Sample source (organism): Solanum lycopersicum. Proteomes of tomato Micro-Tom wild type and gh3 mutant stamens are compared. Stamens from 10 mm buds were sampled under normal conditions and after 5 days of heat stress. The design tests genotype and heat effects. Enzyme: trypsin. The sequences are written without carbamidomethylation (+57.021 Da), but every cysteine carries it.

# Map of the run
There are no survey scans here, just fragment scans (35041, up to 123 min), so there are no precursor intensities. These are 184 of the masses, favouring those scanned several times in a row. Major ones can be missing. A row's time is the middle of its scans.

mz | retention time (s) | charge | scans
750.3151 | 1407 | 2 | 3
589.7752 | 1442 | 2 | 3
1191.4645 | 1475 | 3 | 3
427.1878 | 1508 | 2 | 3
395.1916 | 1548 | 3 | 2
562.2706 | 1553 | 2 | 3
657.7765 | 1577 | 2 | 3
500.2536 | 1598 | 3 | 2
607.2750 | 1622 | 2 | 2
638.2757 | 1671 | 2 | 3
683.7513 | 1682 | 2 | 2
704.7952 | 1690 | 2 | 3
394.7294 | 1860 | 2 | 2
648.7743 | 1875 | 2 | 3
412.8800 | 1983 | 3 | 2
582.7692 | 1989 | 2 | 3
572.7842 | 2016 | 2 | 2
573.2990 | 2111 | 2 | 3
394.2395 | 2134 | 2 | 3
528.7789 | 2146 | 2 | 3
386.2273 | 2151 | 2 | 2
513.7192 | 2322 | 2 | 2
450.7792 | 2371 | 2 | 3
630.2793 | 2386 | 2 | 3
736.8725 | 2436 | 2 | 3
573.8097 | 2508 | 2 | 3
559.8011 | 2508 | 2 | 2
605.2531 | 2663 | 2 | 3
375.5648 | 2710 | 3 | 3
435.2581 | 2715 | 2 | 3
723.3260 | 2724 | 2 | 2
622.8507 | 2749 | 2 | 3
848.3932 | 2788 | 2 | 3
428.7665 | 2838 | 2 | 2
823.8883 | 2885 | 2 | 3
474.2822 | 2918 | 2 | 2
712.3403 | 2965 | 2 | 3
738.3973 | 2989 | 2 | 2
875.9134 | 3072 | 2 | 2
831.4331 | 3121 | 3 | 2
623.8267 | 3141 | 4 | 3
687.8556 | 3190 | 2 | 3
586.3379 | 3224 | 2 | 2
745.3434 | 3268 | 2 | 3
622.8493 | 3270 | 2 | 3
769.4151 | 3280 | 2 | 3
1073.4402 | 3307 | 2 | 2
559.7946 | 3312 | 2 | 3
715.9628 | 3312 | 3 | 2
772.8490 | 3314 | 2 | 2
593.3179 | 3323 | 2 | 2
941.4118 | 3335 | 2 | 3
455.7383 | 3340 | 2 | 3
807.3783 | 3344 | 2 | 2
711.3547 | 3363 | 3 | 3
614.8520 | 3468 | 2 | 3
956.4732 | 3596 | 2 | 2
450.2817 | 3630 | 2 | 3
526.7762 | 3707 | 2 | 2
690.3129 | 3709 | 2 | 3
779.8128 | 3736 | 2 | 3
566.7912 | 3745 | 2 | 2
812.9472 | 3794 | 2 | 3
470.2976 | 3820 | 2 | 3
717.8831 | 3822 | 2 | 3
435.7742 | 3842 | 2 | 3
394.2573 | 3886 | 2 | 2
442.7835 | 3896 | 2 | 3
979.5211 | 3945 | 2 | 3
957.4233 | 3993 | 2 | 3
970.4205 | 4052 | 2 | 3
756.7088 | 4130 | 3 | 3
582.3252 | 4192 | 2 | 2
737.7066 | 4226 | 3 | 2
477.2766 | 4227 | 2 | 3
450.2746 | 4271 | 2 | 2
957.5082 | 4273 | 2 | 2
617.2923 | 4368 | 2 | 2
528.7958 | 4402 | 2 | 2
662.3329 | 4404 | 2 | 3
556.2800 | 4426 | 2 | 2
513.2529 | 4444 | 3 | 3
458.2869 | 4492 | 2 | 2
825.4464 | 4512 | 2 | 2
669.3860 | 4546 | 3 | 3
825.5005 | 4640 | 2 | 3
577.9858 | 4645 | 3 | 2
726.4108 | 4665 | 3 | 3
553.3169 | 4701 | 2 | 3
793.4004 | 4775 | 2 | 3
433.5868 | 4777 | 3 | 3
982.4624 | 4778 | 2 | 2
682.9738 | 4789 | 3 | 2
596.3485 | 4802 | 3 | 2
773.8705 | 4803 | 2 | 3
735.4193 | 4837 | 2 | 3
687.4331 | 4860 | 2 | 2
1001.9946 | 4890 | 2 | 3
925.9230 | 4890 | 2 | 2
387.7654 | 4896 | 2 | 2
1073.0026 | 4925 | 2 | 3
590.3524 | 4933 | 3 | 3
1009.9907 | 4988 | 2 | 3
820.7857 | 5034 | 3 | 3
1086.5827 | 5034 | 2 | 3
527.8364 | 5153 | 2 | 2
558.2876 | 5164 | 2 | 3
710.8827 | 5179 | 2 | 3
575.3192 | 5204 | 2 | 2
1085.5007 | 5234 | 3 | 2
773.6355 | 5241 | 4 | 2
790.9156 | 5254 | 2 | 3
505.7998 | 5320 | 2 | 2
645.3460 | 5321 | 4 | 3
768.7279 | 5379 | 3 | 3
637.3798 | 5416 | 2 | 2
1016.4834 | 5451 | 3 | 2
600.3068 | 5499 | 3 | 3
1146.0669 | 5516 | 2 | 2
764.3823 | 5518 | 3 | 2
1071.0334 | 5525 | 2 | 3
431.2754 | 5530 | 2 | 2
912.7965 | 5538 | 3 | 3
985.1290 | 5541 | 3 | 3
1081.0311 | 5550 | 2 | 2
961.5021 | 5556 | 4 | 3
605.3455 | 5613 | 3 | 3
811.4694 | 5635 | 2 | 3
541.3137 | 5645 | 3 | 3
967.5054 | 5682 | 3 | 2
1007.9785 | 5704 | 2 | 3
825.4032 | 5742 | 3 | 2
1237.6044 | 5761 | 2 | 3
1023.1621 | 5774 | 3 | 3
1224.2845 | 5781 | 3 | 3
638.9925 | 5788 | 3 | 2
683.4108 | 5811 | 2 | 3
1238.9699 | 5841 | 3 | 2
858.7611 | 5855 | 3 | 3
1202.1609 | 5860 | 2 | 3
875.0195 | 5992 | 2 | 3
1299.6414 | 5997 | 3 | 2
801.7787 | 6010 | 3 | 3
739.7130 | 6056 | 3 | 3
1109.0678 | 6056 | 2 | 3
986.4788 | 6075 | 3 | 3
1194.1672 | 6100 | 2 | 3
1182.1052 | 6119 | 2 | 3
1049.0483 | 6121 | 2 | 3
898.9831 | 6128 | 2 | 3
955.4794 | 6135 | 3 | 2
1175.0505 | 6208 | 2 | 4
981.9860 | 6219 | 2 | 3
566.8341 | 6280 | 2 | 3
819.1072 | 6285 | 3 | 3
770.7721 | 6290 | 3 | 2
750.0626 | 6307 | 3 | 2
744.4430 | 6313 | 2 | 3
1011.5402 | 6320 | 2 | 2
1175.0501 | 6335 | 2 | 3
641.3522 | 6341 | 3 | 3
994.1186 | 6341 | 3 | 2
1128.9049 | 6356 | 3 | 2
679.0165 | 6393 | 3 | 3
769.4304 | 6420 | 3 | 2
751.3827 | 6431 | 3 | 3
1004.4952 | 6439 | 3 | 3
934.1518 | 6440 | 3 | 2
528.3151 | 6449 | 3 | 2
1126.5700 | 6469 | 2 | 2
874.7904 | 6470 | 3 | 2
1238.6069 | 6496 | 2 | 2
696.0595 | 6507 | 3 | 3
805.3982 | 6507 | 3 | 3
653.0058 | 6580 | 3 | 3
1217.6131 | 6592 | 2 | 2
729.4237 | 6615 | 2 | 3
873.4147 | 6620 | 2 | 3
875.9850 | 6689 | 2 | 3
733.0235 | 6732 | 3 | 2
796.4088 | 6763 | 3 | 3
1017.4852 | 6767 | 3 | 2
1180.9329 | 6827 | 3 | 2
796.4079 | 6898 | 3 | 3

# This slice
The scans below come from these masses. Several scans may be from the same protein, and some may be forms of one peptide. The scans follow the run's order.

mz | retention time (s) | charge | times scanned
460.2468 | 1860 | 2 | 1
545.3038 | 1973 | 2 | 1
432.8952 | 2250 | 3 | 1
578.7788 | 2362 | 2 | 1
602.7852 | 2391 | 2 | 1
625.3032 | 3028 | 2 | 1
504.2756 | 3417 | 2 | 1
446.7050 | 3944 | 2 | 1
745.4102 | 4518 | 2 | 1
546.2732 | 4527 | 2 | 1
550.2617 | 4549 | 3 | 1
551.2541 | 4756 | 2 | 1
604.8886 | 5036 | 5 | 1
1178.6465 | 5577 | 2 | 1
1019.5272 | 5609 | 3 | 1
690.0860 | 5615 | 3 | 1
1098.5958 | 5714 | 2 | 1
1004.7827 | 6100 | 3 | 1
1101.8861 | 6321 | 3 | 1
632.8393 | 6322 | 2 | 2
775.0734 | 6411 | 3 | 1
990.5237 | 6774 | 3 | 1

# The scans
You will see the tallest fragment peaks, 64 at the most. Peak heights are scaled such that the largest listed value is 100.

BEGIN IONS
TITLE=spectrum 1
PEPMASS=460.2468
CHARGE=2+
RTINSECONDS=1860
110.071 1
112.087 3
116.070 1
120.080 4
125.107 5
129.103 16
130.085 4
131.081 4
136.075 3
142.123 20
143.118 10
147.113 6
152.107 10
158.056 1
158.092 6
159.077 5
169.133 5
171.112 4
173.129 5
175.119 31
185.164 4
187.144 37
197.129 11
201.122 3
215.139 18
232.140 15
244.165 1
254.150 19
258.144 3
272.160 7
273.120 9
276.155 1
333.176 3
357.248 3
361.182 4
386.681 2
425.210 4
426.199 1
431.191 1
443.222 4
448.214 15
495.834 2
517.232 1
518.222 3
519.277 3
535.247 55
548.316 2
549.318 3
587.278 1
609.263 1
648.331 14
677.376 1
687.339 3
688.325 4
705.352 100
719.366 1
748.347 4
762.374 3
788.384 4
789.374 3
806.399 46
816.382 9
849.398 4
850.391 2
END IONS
Peak annotations: 175.119 (y1 +R), 232.140 (y2 +G), 361.182 (y3 +E), 448.214 (y4 +S), 535.247 (y5 +S), 648.331 (y6 +L), 705.352 (y7 +G), 806.399 (y8 +T), 215.139 (b2 +LT), 272.160 (b3 +G), 158.092 (y1-NH3), 431.191 (y4-NH3), 517.232 (y5-H2O), 518.222 (y5-NH3), 687.339 (y7-H2O), 688.325 (y7-NH3), 788.384 (y8-H2O), 789.374 (y8-NH3), 197.129 (b2-H2O), 254.150 (b3-H2O), 187.144 (a2), 244.165 (a3), 131.081 (TG-CO internal), 143.118 (GL-CO internal), 159.077 (TG internal), 171.112 (GL internal), 173.129 (LS-CO internal), 201.122 (LS internal), 258.144 (GLS internal), 112.087 (R-NH3 immonium)
Leading candidate: LTGLSSEGR [high, 99%]
Protein: Acyl-[acyl-carrier-protein] desaturase (LOC101250561, A0A3Q7IQC4)

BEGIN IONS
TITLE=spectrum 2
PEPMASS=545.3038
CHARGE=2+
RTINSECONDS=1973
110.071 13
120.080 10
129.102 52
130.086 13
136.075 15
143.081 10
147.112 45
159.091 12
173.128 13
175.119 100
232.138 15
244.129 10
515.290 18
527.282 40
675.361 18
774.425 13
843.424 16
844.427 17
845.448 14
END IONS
Peak annotations: no assignments
Leading candidate: no reliable match

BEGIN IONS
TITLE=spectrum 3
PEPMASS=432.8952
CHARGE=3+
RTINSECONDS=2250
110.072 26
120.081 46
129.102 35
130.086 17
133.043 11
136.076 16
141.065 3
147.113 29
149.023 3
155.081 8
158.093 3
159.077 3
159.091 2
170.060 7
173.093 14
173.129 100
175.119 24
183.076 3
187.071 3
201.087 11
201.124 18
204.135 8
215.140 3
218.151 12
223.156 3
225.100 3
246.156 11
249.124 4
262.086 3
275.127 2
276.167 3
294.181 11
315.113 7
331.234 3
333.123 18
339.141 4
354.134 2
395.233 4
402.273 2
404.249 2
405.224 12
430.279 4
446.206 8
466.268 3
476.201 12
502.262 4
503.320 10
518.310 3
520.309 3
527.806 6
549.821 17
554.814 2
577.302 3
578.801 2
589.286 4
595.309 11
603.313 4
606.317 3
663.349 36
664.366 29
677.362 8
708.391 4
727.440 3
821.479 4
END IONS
Peak annotations: 147.113 (y1 +K), 294.181 (y2 +F), 395.233 (y3 +T), 466.268 (y4 +A), 595.309 (y5 +E), 708.391 (y6 +I), 821.479 (y7 +I), 339.141 (b3 +NSH), 476.201 (b4 +H), 589.286 (b5 +I), 129.102 (y1-H2O), 130.086 (y1-NH3), 577.302 (y5-H2O), 110.072 (H immonium), 120.081 (F immonium)
Leading candidate: NSHHIIEATFK [high, 99%]
Protein: Imidazoleglycerol-phosphate dehydratase (A0A3Q7I642)

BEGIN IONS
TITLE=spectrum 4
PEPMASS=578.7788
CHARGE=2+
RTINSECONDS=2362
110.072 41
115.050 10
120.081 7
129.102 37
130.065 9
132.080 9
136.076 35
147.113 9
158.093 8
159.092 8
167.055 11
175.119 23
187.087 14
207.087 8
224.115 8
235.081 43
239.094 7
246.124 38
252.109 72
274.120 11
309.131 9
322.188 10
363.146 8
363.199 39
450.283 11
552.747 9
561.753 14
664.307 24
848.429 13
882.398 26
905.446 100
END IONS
Peak annotations: 175.119 (y1 +R), 363.199 (y3 +TS), 664.307 (y5 +WD), 848.429 (y7 +AI), 905.446 (y8 +G), 252.109 (b2 +NH), 309.131 (b3 +G), 158.093 (y1-NH3), 235.081 (b2-NH3), 363.146 (b4-NH3), 224.115 (a2), 110.072 (H immonium), 159.092 (W immonium)
Leading candidate: NHGAIWDTSR [high, 99%]
Protein: Expansin-like protein (EXLA1, A7X331)

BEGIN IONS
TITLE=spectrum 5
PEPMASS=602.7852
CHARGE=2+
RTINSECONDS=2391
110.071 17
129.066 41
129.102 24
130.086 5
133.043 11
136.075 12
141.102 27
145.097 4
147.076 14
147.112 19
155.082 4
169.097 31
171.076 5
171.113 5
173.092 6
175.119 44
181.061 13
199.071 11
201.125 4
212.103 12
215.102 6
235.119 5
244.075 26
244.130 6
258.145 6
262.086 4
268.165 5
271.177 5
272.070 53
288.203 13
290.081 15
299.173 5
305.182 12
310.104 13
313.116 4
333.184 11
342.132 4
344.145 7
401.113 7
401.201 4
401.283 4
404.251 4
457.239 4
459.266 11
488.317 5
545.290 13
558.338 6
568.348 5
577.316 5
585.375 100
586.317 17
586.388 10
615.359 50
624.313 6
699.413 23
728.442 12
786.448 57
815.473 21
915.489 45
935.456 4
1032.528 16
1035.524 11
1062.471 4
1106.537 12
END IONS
Peak annotations: 175.119 (y1 +R), 288.203 (y2 +L), 401.283 (y3 +I), 488.317 (y4 +S), 585.375 (y5 +P), 699.413 (y6 +N), 786.448 (y7 +S), 915.489 (y8 +E), 290.081 (b2 +EC), 271.177 (y2-NH3), 568.348 (y5-NH3), 272.070 (b2-H2O), 401.113 (b3-H2O), 262.086 (a2), 133.043 (C(cam) immonium)
Leading candidate: ECESNPSILR [high, 99%]
Protein: Sialate O-acetylesterase domain-containing protein (LOC101267940, A0A3Q7EP61)
Further peaks fit a co-eluting peptide: ATGCSIGVAVNR [z=2] - 173.092 (b2), 459.266 (y4), 558.338 (y5), 615.359 (y6), 728.442 (y7), 815.473 (y8), 1032.528 (y10)

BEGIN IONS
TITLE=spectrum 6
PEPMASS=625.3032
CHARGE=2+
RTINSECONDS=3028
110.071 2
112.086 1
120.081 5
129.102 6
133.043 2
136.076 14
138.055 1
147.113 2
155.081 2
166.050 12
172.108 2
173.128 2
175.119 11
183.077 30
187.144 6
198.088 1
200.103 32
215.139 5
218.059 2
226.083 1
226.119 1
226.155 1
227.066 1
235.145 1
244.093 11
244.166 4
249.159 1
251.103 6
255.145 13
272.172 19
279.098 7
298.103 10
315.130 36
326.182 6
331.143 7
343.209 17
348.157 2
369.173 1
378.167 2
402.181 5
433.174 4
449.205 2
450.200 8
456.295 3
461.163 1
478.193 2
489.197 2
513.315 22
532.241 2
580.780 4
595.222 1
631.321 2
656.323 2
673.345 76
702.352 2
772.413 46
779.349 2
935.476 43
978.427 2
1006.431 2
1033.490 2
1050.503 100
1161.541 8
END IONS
Peak annotations: 175.119 (y1 +R), 272.172 (y2 +P), 343.209 (y3 +A), 456.295 (y4 +L), 513.315 (y5 +G), 673.345 (y6 +C), 772.413 (y7 +V), 935.476 (y8 +Y), 1050.503 (y9 +D), 200.103 (b2 +AQ), 315.130 (b3 +D), 478.193 (b4 +Y), 978.427 (b9), 255.145 (y2-NH3), 326.182 (y3-NH3), 656.323 (y6-NH3), 1161.541 (y10-NH3), 580.780 (y10-H2O++), 183.077 (b2-NH3), 298.103 (b3-NH3), 461.163 (b4-NH3), 172.108 (a2), 450.200 (a4), 218.059 (CG internal), 244.093 (QD internal), 251.103 (DY-CO internal), 279.098 (DY internal), 331.143 (CGL internal), 378.167 (DYV internal), 402.181 (CGLA internal), 112.086 (R-NH3 immonium), 133.043 (C(cam) immonium), 136.076 (Y immonium)
Leading candidate: AQDYVCGLAPR [high, 99%]
Protein: Acyl-[acyl-carrier-protein] desaturase (LOC101250561, A0A3Q7IQC4)

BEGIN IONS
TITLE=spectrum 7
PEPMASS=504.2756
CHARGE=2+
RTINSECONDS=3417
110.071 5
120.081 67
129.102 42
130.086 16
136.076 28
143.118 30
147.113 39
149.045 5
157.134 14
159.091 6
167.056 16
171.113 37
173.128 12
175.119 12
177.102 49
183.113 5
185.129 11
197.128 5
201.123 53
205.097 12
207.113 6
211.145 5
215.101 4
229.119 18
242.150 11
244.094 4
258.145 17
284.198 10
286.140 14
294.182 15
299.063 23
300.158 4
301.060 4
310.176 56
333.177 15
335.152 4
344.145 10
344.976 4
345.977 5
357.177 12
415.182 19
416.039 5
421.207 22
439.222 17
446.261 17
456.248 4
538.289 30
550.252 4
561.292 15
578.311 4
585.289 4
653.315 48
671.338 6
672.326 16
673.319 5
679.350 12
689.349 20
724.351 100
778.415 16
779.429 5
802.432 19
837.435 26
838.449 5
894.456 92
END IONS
Peak annotations: 147.113 (y1 +K), 310.176 (y2 +Y), 439.222 (y3 +E), 538.289 (y4 +V), 653.315 (y5 +D), 724.351 (y6 +A), 837.435 (y7 +I), 894.456 (y8 +G), 171.113 (b2 +LG), 284.198 (b3 +I), 129.102 (y1-H2O), 130.086 (y1-NH3), 421.207 (y3-H2O), 143.118 (a2), 157.134 (IA-CO internal), 185.129 (IA internal), 201.123 (VE-CO internal), 215.101 (DV internal), 229.119 (VE internal), 242.150 (GIA internal), 286.140 (ADV internal), 300.158 (IAD internal), 344.145 (DVE internal), 357.177 (GIAD internal), 415.182 (ADVE internal), 136.076 (Y immonium)
Leading candidate: LGIADVEYK [high, 99%]
Protein: Expansin-like protein (EXLA1, A7X331)
Further peaks fit a co-eluting peptide: GFIQDIGEK [z=2] - 205.097 (b2), 333.177 (y3), 446.261 (y4), 561.292 (y5), 689.349 (y6), 802.432 (y7)

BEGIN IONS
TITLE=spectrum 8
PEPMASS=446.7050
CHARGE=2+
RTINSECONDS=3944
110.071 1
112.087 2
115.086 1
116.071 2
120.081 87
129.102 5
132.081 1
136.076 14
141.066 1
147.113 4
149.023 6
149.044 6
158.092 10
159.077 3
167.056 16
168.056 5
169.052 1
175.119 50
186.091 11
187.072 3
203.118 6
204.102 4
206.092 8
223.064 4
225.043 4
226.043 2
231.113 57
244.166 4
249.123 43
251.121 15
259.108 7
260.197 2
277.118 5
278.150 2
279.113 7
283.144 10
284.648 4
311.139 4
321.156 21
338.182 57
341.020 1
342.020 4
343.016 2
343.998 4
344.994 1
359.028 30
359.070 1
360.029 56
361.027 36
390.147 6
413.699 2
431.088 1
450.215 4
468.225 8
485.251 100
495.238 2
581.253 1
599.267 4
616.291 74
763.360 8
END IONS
Peak annotations: no assignments
Leading candidate: not identified

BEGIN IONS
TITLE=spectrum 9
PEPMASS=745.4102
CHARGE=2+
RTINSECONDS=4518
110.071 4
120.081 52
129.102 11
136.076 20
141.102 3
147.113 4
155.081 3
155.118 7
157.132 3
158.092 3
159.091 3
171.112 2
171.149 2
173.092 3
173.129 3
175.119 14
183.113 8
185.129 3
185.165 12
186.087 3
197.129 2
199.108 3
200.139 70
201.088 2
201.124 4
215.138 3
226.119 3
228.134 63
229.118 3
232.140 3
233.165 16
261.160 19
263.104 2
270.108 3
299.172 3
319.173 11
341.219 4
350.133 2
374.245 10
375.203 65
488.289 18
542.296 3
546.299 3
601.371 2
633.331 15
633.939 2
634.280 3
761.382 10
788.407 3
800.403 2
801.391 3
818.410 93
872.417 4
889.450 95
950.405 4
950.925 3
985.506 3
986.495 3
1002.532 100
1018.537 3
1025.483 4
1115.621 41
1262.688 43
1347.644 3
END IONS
Peak annotations: 175.119 (y1 +R), 232.140 (y2 +G), 319.173 (y3 +S), 546.299 (y5 +NI), 633.331 (y6 +S), 818.410 (y8 +GQ), 889.450 (y9 +A), 1002.532 (y10 +L), 1115.621 (y11 +I), 1262.688 (y12 +F), 228.134 (b2 +NI), 375.203 (b3 +F), 488.289 (b4 +I), 601.371 (b5 +L), 158.092 (y1-NH3), 800.403 (y8-H2O), 801.391 (y8-NH3), 872.417 (y9-NH3), 985.506 (y10-NH3), 200.139 (a2), 157.132 (LA-CO internal), 173.129 (IS-CO internal), 183.113 (IS-H2O internal), 185.129 (LA internal), 186.087 (GQ internal), 201.124 (IS internal), 233.165 (IF-CO internal), 261.160 (IF internal), 374.245 (IFI internal), 120.081 (F immonium)
Leading candidate: NIFILAGQSNISGR [high, 99%]
Protein: Sialate O-acetylesterase domain-containing protein (LOC101267940, A0A3Q7EP61)

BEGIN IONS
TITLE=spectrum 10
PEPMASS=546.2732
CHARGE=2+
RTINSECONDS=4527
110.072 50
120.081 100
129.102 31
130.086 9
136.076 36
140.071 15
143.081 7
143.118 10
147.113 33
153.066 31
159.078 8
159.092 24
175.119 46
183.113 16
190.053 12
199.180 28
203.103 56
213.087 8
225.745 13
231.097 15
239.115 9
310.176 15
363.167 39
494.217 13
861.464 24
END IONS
Peak annotations: no assignments
Leading candidate: no confident match

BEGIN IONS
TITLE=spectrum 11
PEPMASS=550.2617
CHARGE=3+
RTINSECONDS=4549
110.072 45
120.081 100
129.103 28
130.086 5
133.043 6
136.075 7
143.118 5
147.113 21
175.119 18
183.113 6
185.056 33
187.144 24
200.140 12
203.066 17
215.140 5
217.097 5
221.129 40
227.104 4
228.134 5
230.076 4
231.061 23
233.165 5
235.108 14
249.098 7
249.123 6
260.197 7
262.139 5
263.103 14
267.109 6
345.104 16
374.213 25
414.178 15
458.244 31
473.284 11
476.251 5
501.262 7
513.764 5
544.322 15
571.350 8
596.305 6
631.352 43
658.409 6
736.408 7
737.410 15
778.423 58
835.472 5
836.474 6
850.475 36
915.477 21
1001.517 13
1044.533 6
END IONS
Peak annotations: 175.119 (y1 +R), 374.213 (y3 +AQ), 473.284 (y4 +V), 544.322 (y5 +A), 631.352 (y6 +S), 778.423 (y7 +F), 915.477 (y8 +H), 458.244 (y8++), 1044.533 (y9 +E), 596.305 (y10++ +F), 231.061 (b2 +DD), 345.104 (b3 +N), 513.764 (y9-H2O++), 203.066 (a2), 200.140 (NL-CO internal), 217.097 (FS-H2O internal), 228.134 (NL internal), 230.076 (DN internal), 235.108 (FS internal), 249.098 (EH-H2O internal), 267.109 (EH internal), 414.178 (FEH internal), 110.072 (H immonium), 120.081 (F immonium)
Leading candidate: DDNLFEHFSAVAQR [high, 99%]
Protein: Acyl-[acyl-carrier-protein] desaturase (LOC101250561, A0A3Q7IQC4)

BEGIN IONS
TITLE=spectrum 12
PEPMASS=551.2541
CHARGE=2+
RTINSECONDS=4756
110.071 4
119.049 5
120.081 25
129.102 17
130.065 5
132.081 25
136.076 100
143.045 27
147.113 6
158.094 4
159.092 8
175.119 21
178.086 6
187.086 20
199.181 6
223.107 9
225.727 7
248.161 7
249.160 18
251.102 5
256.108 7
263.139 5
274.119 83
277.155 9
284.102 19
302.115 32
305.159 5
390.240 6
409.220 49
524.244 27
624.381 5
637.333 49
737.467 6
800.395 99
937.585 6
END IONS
Peak annotations: 175.119 (y1 +R), 409.220 (y3 +SF), 524.244 (y4 +D), 637.333 (y5 +L), 800.395 (y6 +Y), 302.115 (b2 +DW), 158.094 (y1-NH3), 305.159 (y2-NH3), 284.102 (b2-H2O), 274.119 (a2), 249.160 (YL-CO internal), 277.155 (YL internal), 120.081 (F immonium), 136.076 (Y immonium), 159.092 (W immonium)
Leading candidate: DWYLDSFR [high, 99%]
Protein: Protein-serine/threonine kinase (LOC101253414, A0A3Q7EE29)

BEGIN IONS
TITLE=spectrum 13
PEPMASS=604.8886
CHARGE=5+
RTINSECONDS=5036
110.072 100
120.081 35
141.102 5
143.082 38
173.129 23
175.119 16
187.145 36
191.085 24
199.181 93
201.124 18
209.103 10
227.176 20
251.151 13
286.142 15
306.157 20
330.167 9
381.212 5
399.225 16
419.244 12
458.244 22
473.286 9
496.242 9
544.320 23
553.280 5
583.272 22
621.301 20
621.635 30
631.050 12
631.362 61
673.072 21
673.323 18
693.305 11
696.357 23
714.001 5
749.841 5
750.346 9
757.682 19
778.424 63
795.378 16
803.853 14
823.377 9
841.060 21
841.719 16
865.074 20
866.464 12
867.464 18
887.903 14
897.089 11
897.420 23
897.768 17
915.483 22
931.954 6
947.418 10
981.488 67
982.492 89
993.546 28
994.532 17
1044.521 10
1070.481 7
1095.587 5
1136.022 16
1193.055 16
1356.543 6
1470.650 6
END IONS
Compared with scan 11, the neutral mass is about 1371.64 Da heavier. Recurring here: that scan's y1, y4, y5, y6, y7, y8 and y8++.
Peak annotations: 175.119 (y1 +R), 473.286 (y4 +VAQ), 544.320 (y5 +A), 631.362 (y6 +S), 778.424 (y7 +F), 915.483 (y8 +H), 458.244 (y8++), 621.301 (y16+++), 1070.481 (y18++ +YD), 714.001 (y18+++), 1136.022 (y19++ +M), 757.682 (y19+++), 795.378 (y20+++ +L), 841.060 (y21+++ +H), 897.089 (y23+++ +PA), 201.124 (b2 +IS), 1044.521 (b9), 1470.650 (b13-NH3), 173.129 (a2), 306.157 (PAH internal), 419.244 (PAHL internal), 110.072 (H immonium), 120.081 (F immonium), 621.635 (y16+++ iso1), 897.420 (y23+++ iso1)
Leading candidate: ISMPAHLMYDGRDDNLFEHFSAVAQR [high, 99%]
Protein: Acyl-[acyl-carrier-protein] desaturase (LOC101250561, A0A3Q7IQC4)

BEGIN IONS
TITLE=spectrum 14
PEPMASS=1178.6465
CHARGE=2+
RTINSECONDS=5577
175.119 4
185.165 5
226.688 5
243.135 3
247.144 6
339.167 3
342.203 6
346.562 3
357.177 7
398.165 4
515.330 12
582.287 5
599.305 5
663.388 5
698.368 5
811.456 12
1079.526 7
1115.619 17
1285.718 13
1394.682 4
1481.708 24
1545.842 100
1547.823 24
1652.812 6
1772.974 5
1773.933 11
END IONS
Peak annotations: 175.119 (y1 +R), 515.330 (y4 +LQV), 1115.619 (y10), 1285.718 (y12 +GL), 1545.842 (y14 +PY), 1772.974 (y16 +NL), 342.203 (b3 +VIE), 698.368 (b6 +LEN), 811.456 (b7 +L), 185.165 (a2), 243.135 (IE internal), 339.167 (LEN-H2O internal), 357.177 (LEN internal)
Leading candidate: VIELENLPYGLSTQNAVLQVR [fairly high, 90%]
Protein: a variant or close relative of Protein-serine/threonine kinase (LOC101253414, A0A3Q7EE29)

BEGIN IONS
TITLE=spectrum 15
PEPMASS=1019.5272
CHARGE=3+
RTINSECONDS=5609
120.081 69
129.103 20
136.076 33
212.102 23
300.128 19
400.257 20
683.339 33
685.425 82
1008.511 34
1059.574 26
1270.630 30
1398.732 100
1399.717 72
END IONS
Peak annotations: 685.425 (y6), 1059.574 (y10), 1398.732 (y13 +PNQ), 683.339 (b6), 1008.511 (b9 +PLD), 1270.630 (b11 +YV), 129.103 (y1-H2O), 212.102 (PN internal), 120.081 (F immonium), 136.076 (Y immonium)
Leading candidate: DKPNEVPLDYVLFQPNQGTTDPITNLK [low, 60%]
Protein: glucan endo-1,3-beta-D-glucosidase (LOC101259605, A0A3Q7JPB1), if the peptide is right

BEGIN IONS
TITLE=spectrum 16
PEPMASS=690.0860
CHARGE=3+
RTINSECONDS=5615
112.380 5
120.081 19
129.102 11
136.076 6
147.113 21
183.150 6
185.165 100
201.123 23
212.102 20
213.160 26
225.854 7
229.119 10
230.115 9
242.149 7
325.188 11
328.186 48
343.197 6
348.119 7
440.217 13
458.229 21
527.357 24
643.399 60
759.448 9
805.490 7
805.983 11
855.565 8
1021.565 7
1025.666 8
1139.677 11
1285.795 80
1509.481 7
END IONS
Peak annotations: 147.113 (y1 +K), 527.357 (y5), 855.565 (y8 +SLK), 1025.666 (y10 +GL), 1285.795 (y12 +PY), 643.399 (y12++), 213.160 (b2 +VI), 328.186 (b3 +D), 129.102 (y1-H2O), 805.490 (y15-H2O++), 805.983 (y15-NH3++), 185.165 (a2), 201.123 (LS internal), 212.102 (QT-H2O internal), 229.119 (ID internal), 230.115 (QT internal), 242.149 (LQ internal), 325.188 (LQT-H2O internal), 343.197 (LQT internal), 136.076 (Y immonium)
Leading candidate: VIDLQTLPYGLSLKPAVLK [fairly high, 90%]
Protein: Protein-serine/threonine kinase (LOC101253414, A0A3Q7EE29)

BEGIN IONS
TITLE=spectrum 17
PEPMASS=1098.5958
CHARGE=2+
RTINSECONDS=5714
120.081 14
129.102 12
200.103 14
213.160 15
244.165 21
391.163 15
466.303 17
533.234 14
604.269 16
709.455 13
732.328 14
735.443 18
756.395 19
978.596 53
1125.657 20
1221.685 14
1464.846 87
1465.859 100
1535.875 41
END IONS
Peak annotations: 244.165 (y2 +PK), 709.455 (y7), 978.596 (y10 +PTA), 1125.657 (y11 +F), 1464.846 (y14 +PEL), 1535.875 (y15 +A), 391.163 (b4), 533.234 (b6 +AA), 732.328 (b8 +QA), 129.102 (y1-H2O), 200.103 (AQ internal), 466.303 (PALAI internal), 120.081 (F immonium), 1465.859 (y14 iso1)
Leading candidate: GFADAAQAPELFPTAPALAIPK [fairly high, 90%]
Protein: Uncharacterized protein (ACAT2, A0A3Q7FY19)

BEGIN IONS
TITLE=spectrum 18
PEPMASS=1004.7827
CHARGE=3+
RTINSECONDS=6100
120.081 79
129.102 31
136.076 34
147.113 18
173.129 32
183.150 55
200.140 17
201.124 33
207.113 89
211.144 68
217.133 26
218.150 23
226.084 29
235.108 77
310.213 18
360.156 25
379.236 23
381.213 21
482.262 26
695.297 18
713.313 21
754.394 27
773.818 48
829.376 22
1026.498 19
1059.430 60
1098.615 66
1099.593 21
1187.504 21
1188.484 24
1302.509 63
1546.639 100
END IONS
Peak annotations: no assignments
Leading candidate: none found

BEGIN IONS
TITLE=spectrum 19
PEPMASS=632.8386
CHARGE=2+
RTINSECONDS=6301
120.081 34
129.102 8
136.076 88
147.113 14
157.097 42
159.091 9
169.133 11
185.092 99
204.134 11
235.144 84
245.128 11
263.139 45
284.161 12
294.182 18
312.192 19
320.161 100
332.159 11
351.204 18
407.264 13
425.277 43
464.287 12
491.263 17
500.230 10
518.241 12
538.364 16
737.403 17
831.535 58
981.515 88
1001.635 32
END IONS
Peak annotations: 147.113 (y1 +K), 204.134 (y2 +G), 351.204 (y3 +F), 464.287 (y4 +I), 737.403 (y6 +SW), 981.515 (y8 +PF), 491.263 (y8++), 185.092 (b2 +SP), 284.161 (b3 +V), 129.102 (y1-H2O), 157.097 (a2), 294.182 (PVP internal), 332.159 (PFS internal), 518.241 (PFSW internal), 120.081 (F immonium), 159.091 (W immonium)
Leading candidate: SPVPFSWIFGK [high, 99%]
Protein: Acyl-[acyl-carrier-protein] desaturase (LOC101250561, A0A3Q7IQC4)

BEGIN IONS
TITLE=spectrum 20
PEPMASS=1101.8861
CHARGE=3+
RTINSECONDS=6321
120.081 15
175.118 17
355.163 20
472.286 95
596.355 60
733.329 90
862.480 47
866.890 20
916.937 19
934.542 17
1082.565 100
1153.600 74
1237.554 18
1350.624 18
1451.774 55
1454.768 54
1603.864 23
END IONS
Peak annotations: 175.118 (y1 +R), 472.286 (y4 +PIS), 862.480 (y8), 1082.565 (y10 +GY), 1153.600 (y11 +A), 1454.768 (y14 +STL), 1237.554 (b11), 1350.624 (b12 +I), 733.329 (b13++ +D), 916.937 (b17-NH3++)
Leading candidate: NPLDEHSDLDTIDLATVSTLAGYGYGLPISR [fairly high, 90%]
Protein: Protein-serine/threonine kinase (LOC101253414, A0A3Q7EE29)

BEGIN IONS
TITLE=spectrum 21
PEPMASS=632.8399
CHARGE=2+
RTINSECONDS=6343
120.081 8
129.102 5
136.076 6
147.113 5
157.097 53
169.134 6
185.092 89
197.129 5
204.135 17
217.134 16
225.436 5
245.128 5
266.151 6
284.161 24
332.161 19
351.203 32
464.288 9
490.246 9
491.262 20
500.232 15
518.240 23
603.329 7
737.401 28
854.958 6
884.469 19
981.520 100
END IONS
Same precursor as scan 19. Shared peaks include scan 19's b3, y1, y2, y3, y4, y6, y8 and y8++.
Peak annotations: 147.113 (y1 +K), 204.135 (y2 +G), 351.203 (y3 +F), 464.288 (y4 +I), 737.401 (y6 +SW), 884.469 (y7 +F), 981.520 (y8 +P), 491.262 (y8++), 185.092 (b2 +SP), 284.161 (b3 +V), 129.102 (y1-H2O), 266.151 (b3-H2O), 157.097 (a2), 169.134 (PV-CO internal), 197.129 (PV internal), 217.134 (PF-CO internal), 245.128 (PF internal), 332.161 (PFS internal), 518.240 (PFSW internal), 120.081 (F immonium)
Leading candidate: SPVPFSWIFGK [high, 99%]
Protein: Acyl-[acyl-carrier-protein] desaturase (LOC101250561, A0A3Q7IQC4)

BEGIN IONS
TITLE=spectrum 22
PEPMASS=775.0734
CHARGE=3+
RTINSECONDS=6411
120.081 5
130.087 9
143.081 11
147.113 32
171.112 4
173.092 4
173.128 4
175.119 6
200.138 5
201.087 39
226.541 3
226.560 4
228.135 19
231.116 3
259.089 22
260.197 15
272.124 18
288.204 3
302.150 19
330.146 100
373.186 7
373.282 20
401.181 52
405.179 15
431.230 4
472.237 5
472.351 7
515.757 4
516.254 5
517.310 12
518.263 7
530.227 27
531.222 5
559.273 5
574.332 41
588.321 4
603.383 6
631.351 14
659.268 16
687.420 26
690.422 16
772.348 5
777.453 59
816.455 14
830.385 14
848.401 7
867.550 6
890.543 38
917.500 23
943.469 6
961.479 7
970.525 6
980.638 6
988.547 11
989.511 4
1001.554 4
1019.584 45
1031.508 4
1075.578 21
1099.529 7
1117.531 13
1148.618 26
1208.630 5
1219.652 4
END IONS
Peak annotations: 175.119 (y1 +R), 288.204 (y2 +I), 517.310 (y5 +SAA), 574.332 (y6 +G), 687.420 (y7 +L), 816.455 (y8 +E), 917.500 (y9 +T), 988.547 (y10 +A), 1075.578 (y11 +S), 330.146 (b3 +TPM), 848.401 (b9), 961.479 (b10 +L), 970.525 (y10-H2O), 830.385 (b9-H2O), 943.469 (b10-H2O), 1117.531 (b12-H2O), 171.112 (a2), 302.150 (a3), 120.081 (F immonium)
Leading candidate: TPMGGFLGSLSSLSATELGSAAIR [high, 99%]
Protein: Uncharacterized protein (ACAT2, A0A3Q7FY19)

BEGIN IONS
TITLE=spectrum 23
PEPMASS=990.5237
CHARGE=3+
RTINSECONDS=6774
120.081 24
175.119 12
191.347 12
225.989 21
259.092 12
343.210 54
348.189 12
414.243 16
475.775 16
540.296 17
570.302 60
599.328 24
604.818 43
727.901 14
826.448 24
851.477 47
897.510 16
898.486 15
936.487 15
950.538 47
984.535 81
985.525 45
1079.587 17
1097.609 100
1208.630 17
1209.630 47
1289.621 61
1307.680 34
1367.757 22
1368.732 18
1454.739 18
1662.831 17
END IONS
Peak annotations: 175.119 (y1 +R), 343.210 (y3 +PA), 414.243 (y4 +A), 599.328 (y6 +GQ), 826.448 (y8 +NL), 1097.609 (y11 +LSA), 570.302 (b5), 851.477 (b8 +PAL), 950.538 (b9 +V), 475.775 (b9++), 1079.587 (b10 +E), 540.296 (b10++), 1208.630 (b11 +E), 604.818 (b11++), 936.487 (b17++), 259.092 (EE internal), 120.081 (F immonium), 1209.630 (b11 iso1)
Leading candidate: RANIDPALVEEVFFGNVLSANLGQAPAR at M+1 [fairly high, 90%]

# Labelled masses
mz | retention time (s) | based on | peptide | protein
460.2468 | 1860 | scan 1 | LTGLSSEGR | Acyl-[acyl-carrier-protein] desaturase (A0A3Q7IQC4)
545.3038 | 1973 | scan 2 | unlabelled | -
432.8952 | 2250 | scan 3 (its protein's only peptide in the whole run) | NSHHIIEATFK | Imidazoleglycerol-phosphate dehydratase (A0A3Q7I642) (rests on one peptide)
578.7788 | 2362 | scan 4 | NHGAIWDTSR | EXLA1
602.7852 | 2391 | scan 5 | ECESNPSILR | Sialate O-acetylesterase domain-containing protein (A0A3Q7EP61)
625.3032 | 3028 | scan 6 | AQDYVCGLAPR | Acyl-[acyl-carrier-protein] desaturase (A0A3Q7IQC4)
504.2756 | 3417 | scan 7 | LGIADVEYK | EXLA1
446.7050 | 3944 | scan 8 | unlabelled | -
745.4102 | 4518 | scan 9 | NIFILAGQSNISGR | Sialate O-acetylesterase domain-containing protein (A0A3Q7EP61)
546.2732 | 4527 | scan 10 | unlabelled | -
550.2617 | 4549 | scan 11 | DDNLFEHFSAVAQR | Acyl-[acyl-carrier-protein] desaturase (A0A3Q7IQC4)
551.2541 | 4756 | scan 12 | DWYLDSFR | Protein-serine/threonine kinase (A0A3Q7EE29)
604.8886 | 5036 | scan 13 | ISMPAHLMYDGRDDNLFEHFSAVAQR | Acyl-[acyl-carrier-protein] desaturase (A0A3Q7IQC4)
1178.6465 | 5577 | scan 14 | VIELENLPYGLSTQNAVLQVR | a variant or close relative of Protein-serine/threonine kinase (A0A3Q7EE29)
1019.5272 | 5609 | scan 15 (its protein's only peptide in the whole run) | DKPNEVPLDYVLFQPNQGTTDPITNLK (uncertain) | glucan endo-1,3-beta-D-glucosidase (A0A3Q7JPB1), if the peptide is right (rests on one peptide)
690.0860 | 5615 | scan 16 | VIDLQTLPYGLSLKPAVLK | Protein-serine/threonine kinase (A0A3Q7EE29)
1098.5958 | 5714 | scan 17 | GFADAAQAPELFPTAPALAIPK | ACAT2
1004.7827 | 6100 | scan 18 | unlabelled | -
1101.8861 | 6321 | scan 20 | NPLDEHSDLDTIDLATVSTLAGYGYGLPISR | Protein-serine/threonine kinase (A0A3Q7EE29)
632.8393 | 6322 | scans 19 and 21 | SPVPFSWIFGK | Acyl-[acyl-carrier-protein] desaturase (A0A3Q7IQC4)
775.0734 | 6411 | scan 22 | TPMGGFLGSLSSLSATELGSAAIR | ACAT2
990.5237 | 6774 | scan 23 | RANIDPALVEEVFFGNVLSANLGQAPAR at M+1 | -

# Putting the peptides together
- Scans 1, 6, 11, 13, 19 and 21: 5 peptides of Acyl-[acyl-carrier-protein] desaturase (LOC101250561, A0A3Q7IQC4). These scans cover residues 293-318, 343-351, 353-363 and 379-389 of its 393 residues.
- Scans 4 and 7: 2 peptides of Expansin-like protein (EXLA1, A7X331). These scans cover residues 125-133 and 190-199 of its 261 residues.
- Scans 5 and 9: 2 peptides of Sialate O-acetylesterase domain-containing protein (LOC101267940, A0A3Q7EP61). These scans cover residues 29-42 and 66-75 of its 268 residues.
- Scans 12, 14, 16 and 20: 4 peptides of Protein-serine/threonine kinase (LOC101253414, A0A3Q7EE29) or of its close relatives.
- Scans 17 and 22: 2 peptides of Uncharacterized protein (ACAT2, A0A3Q7FY19). These scans cover residues 22-45 and 289-310 of its 414 residues.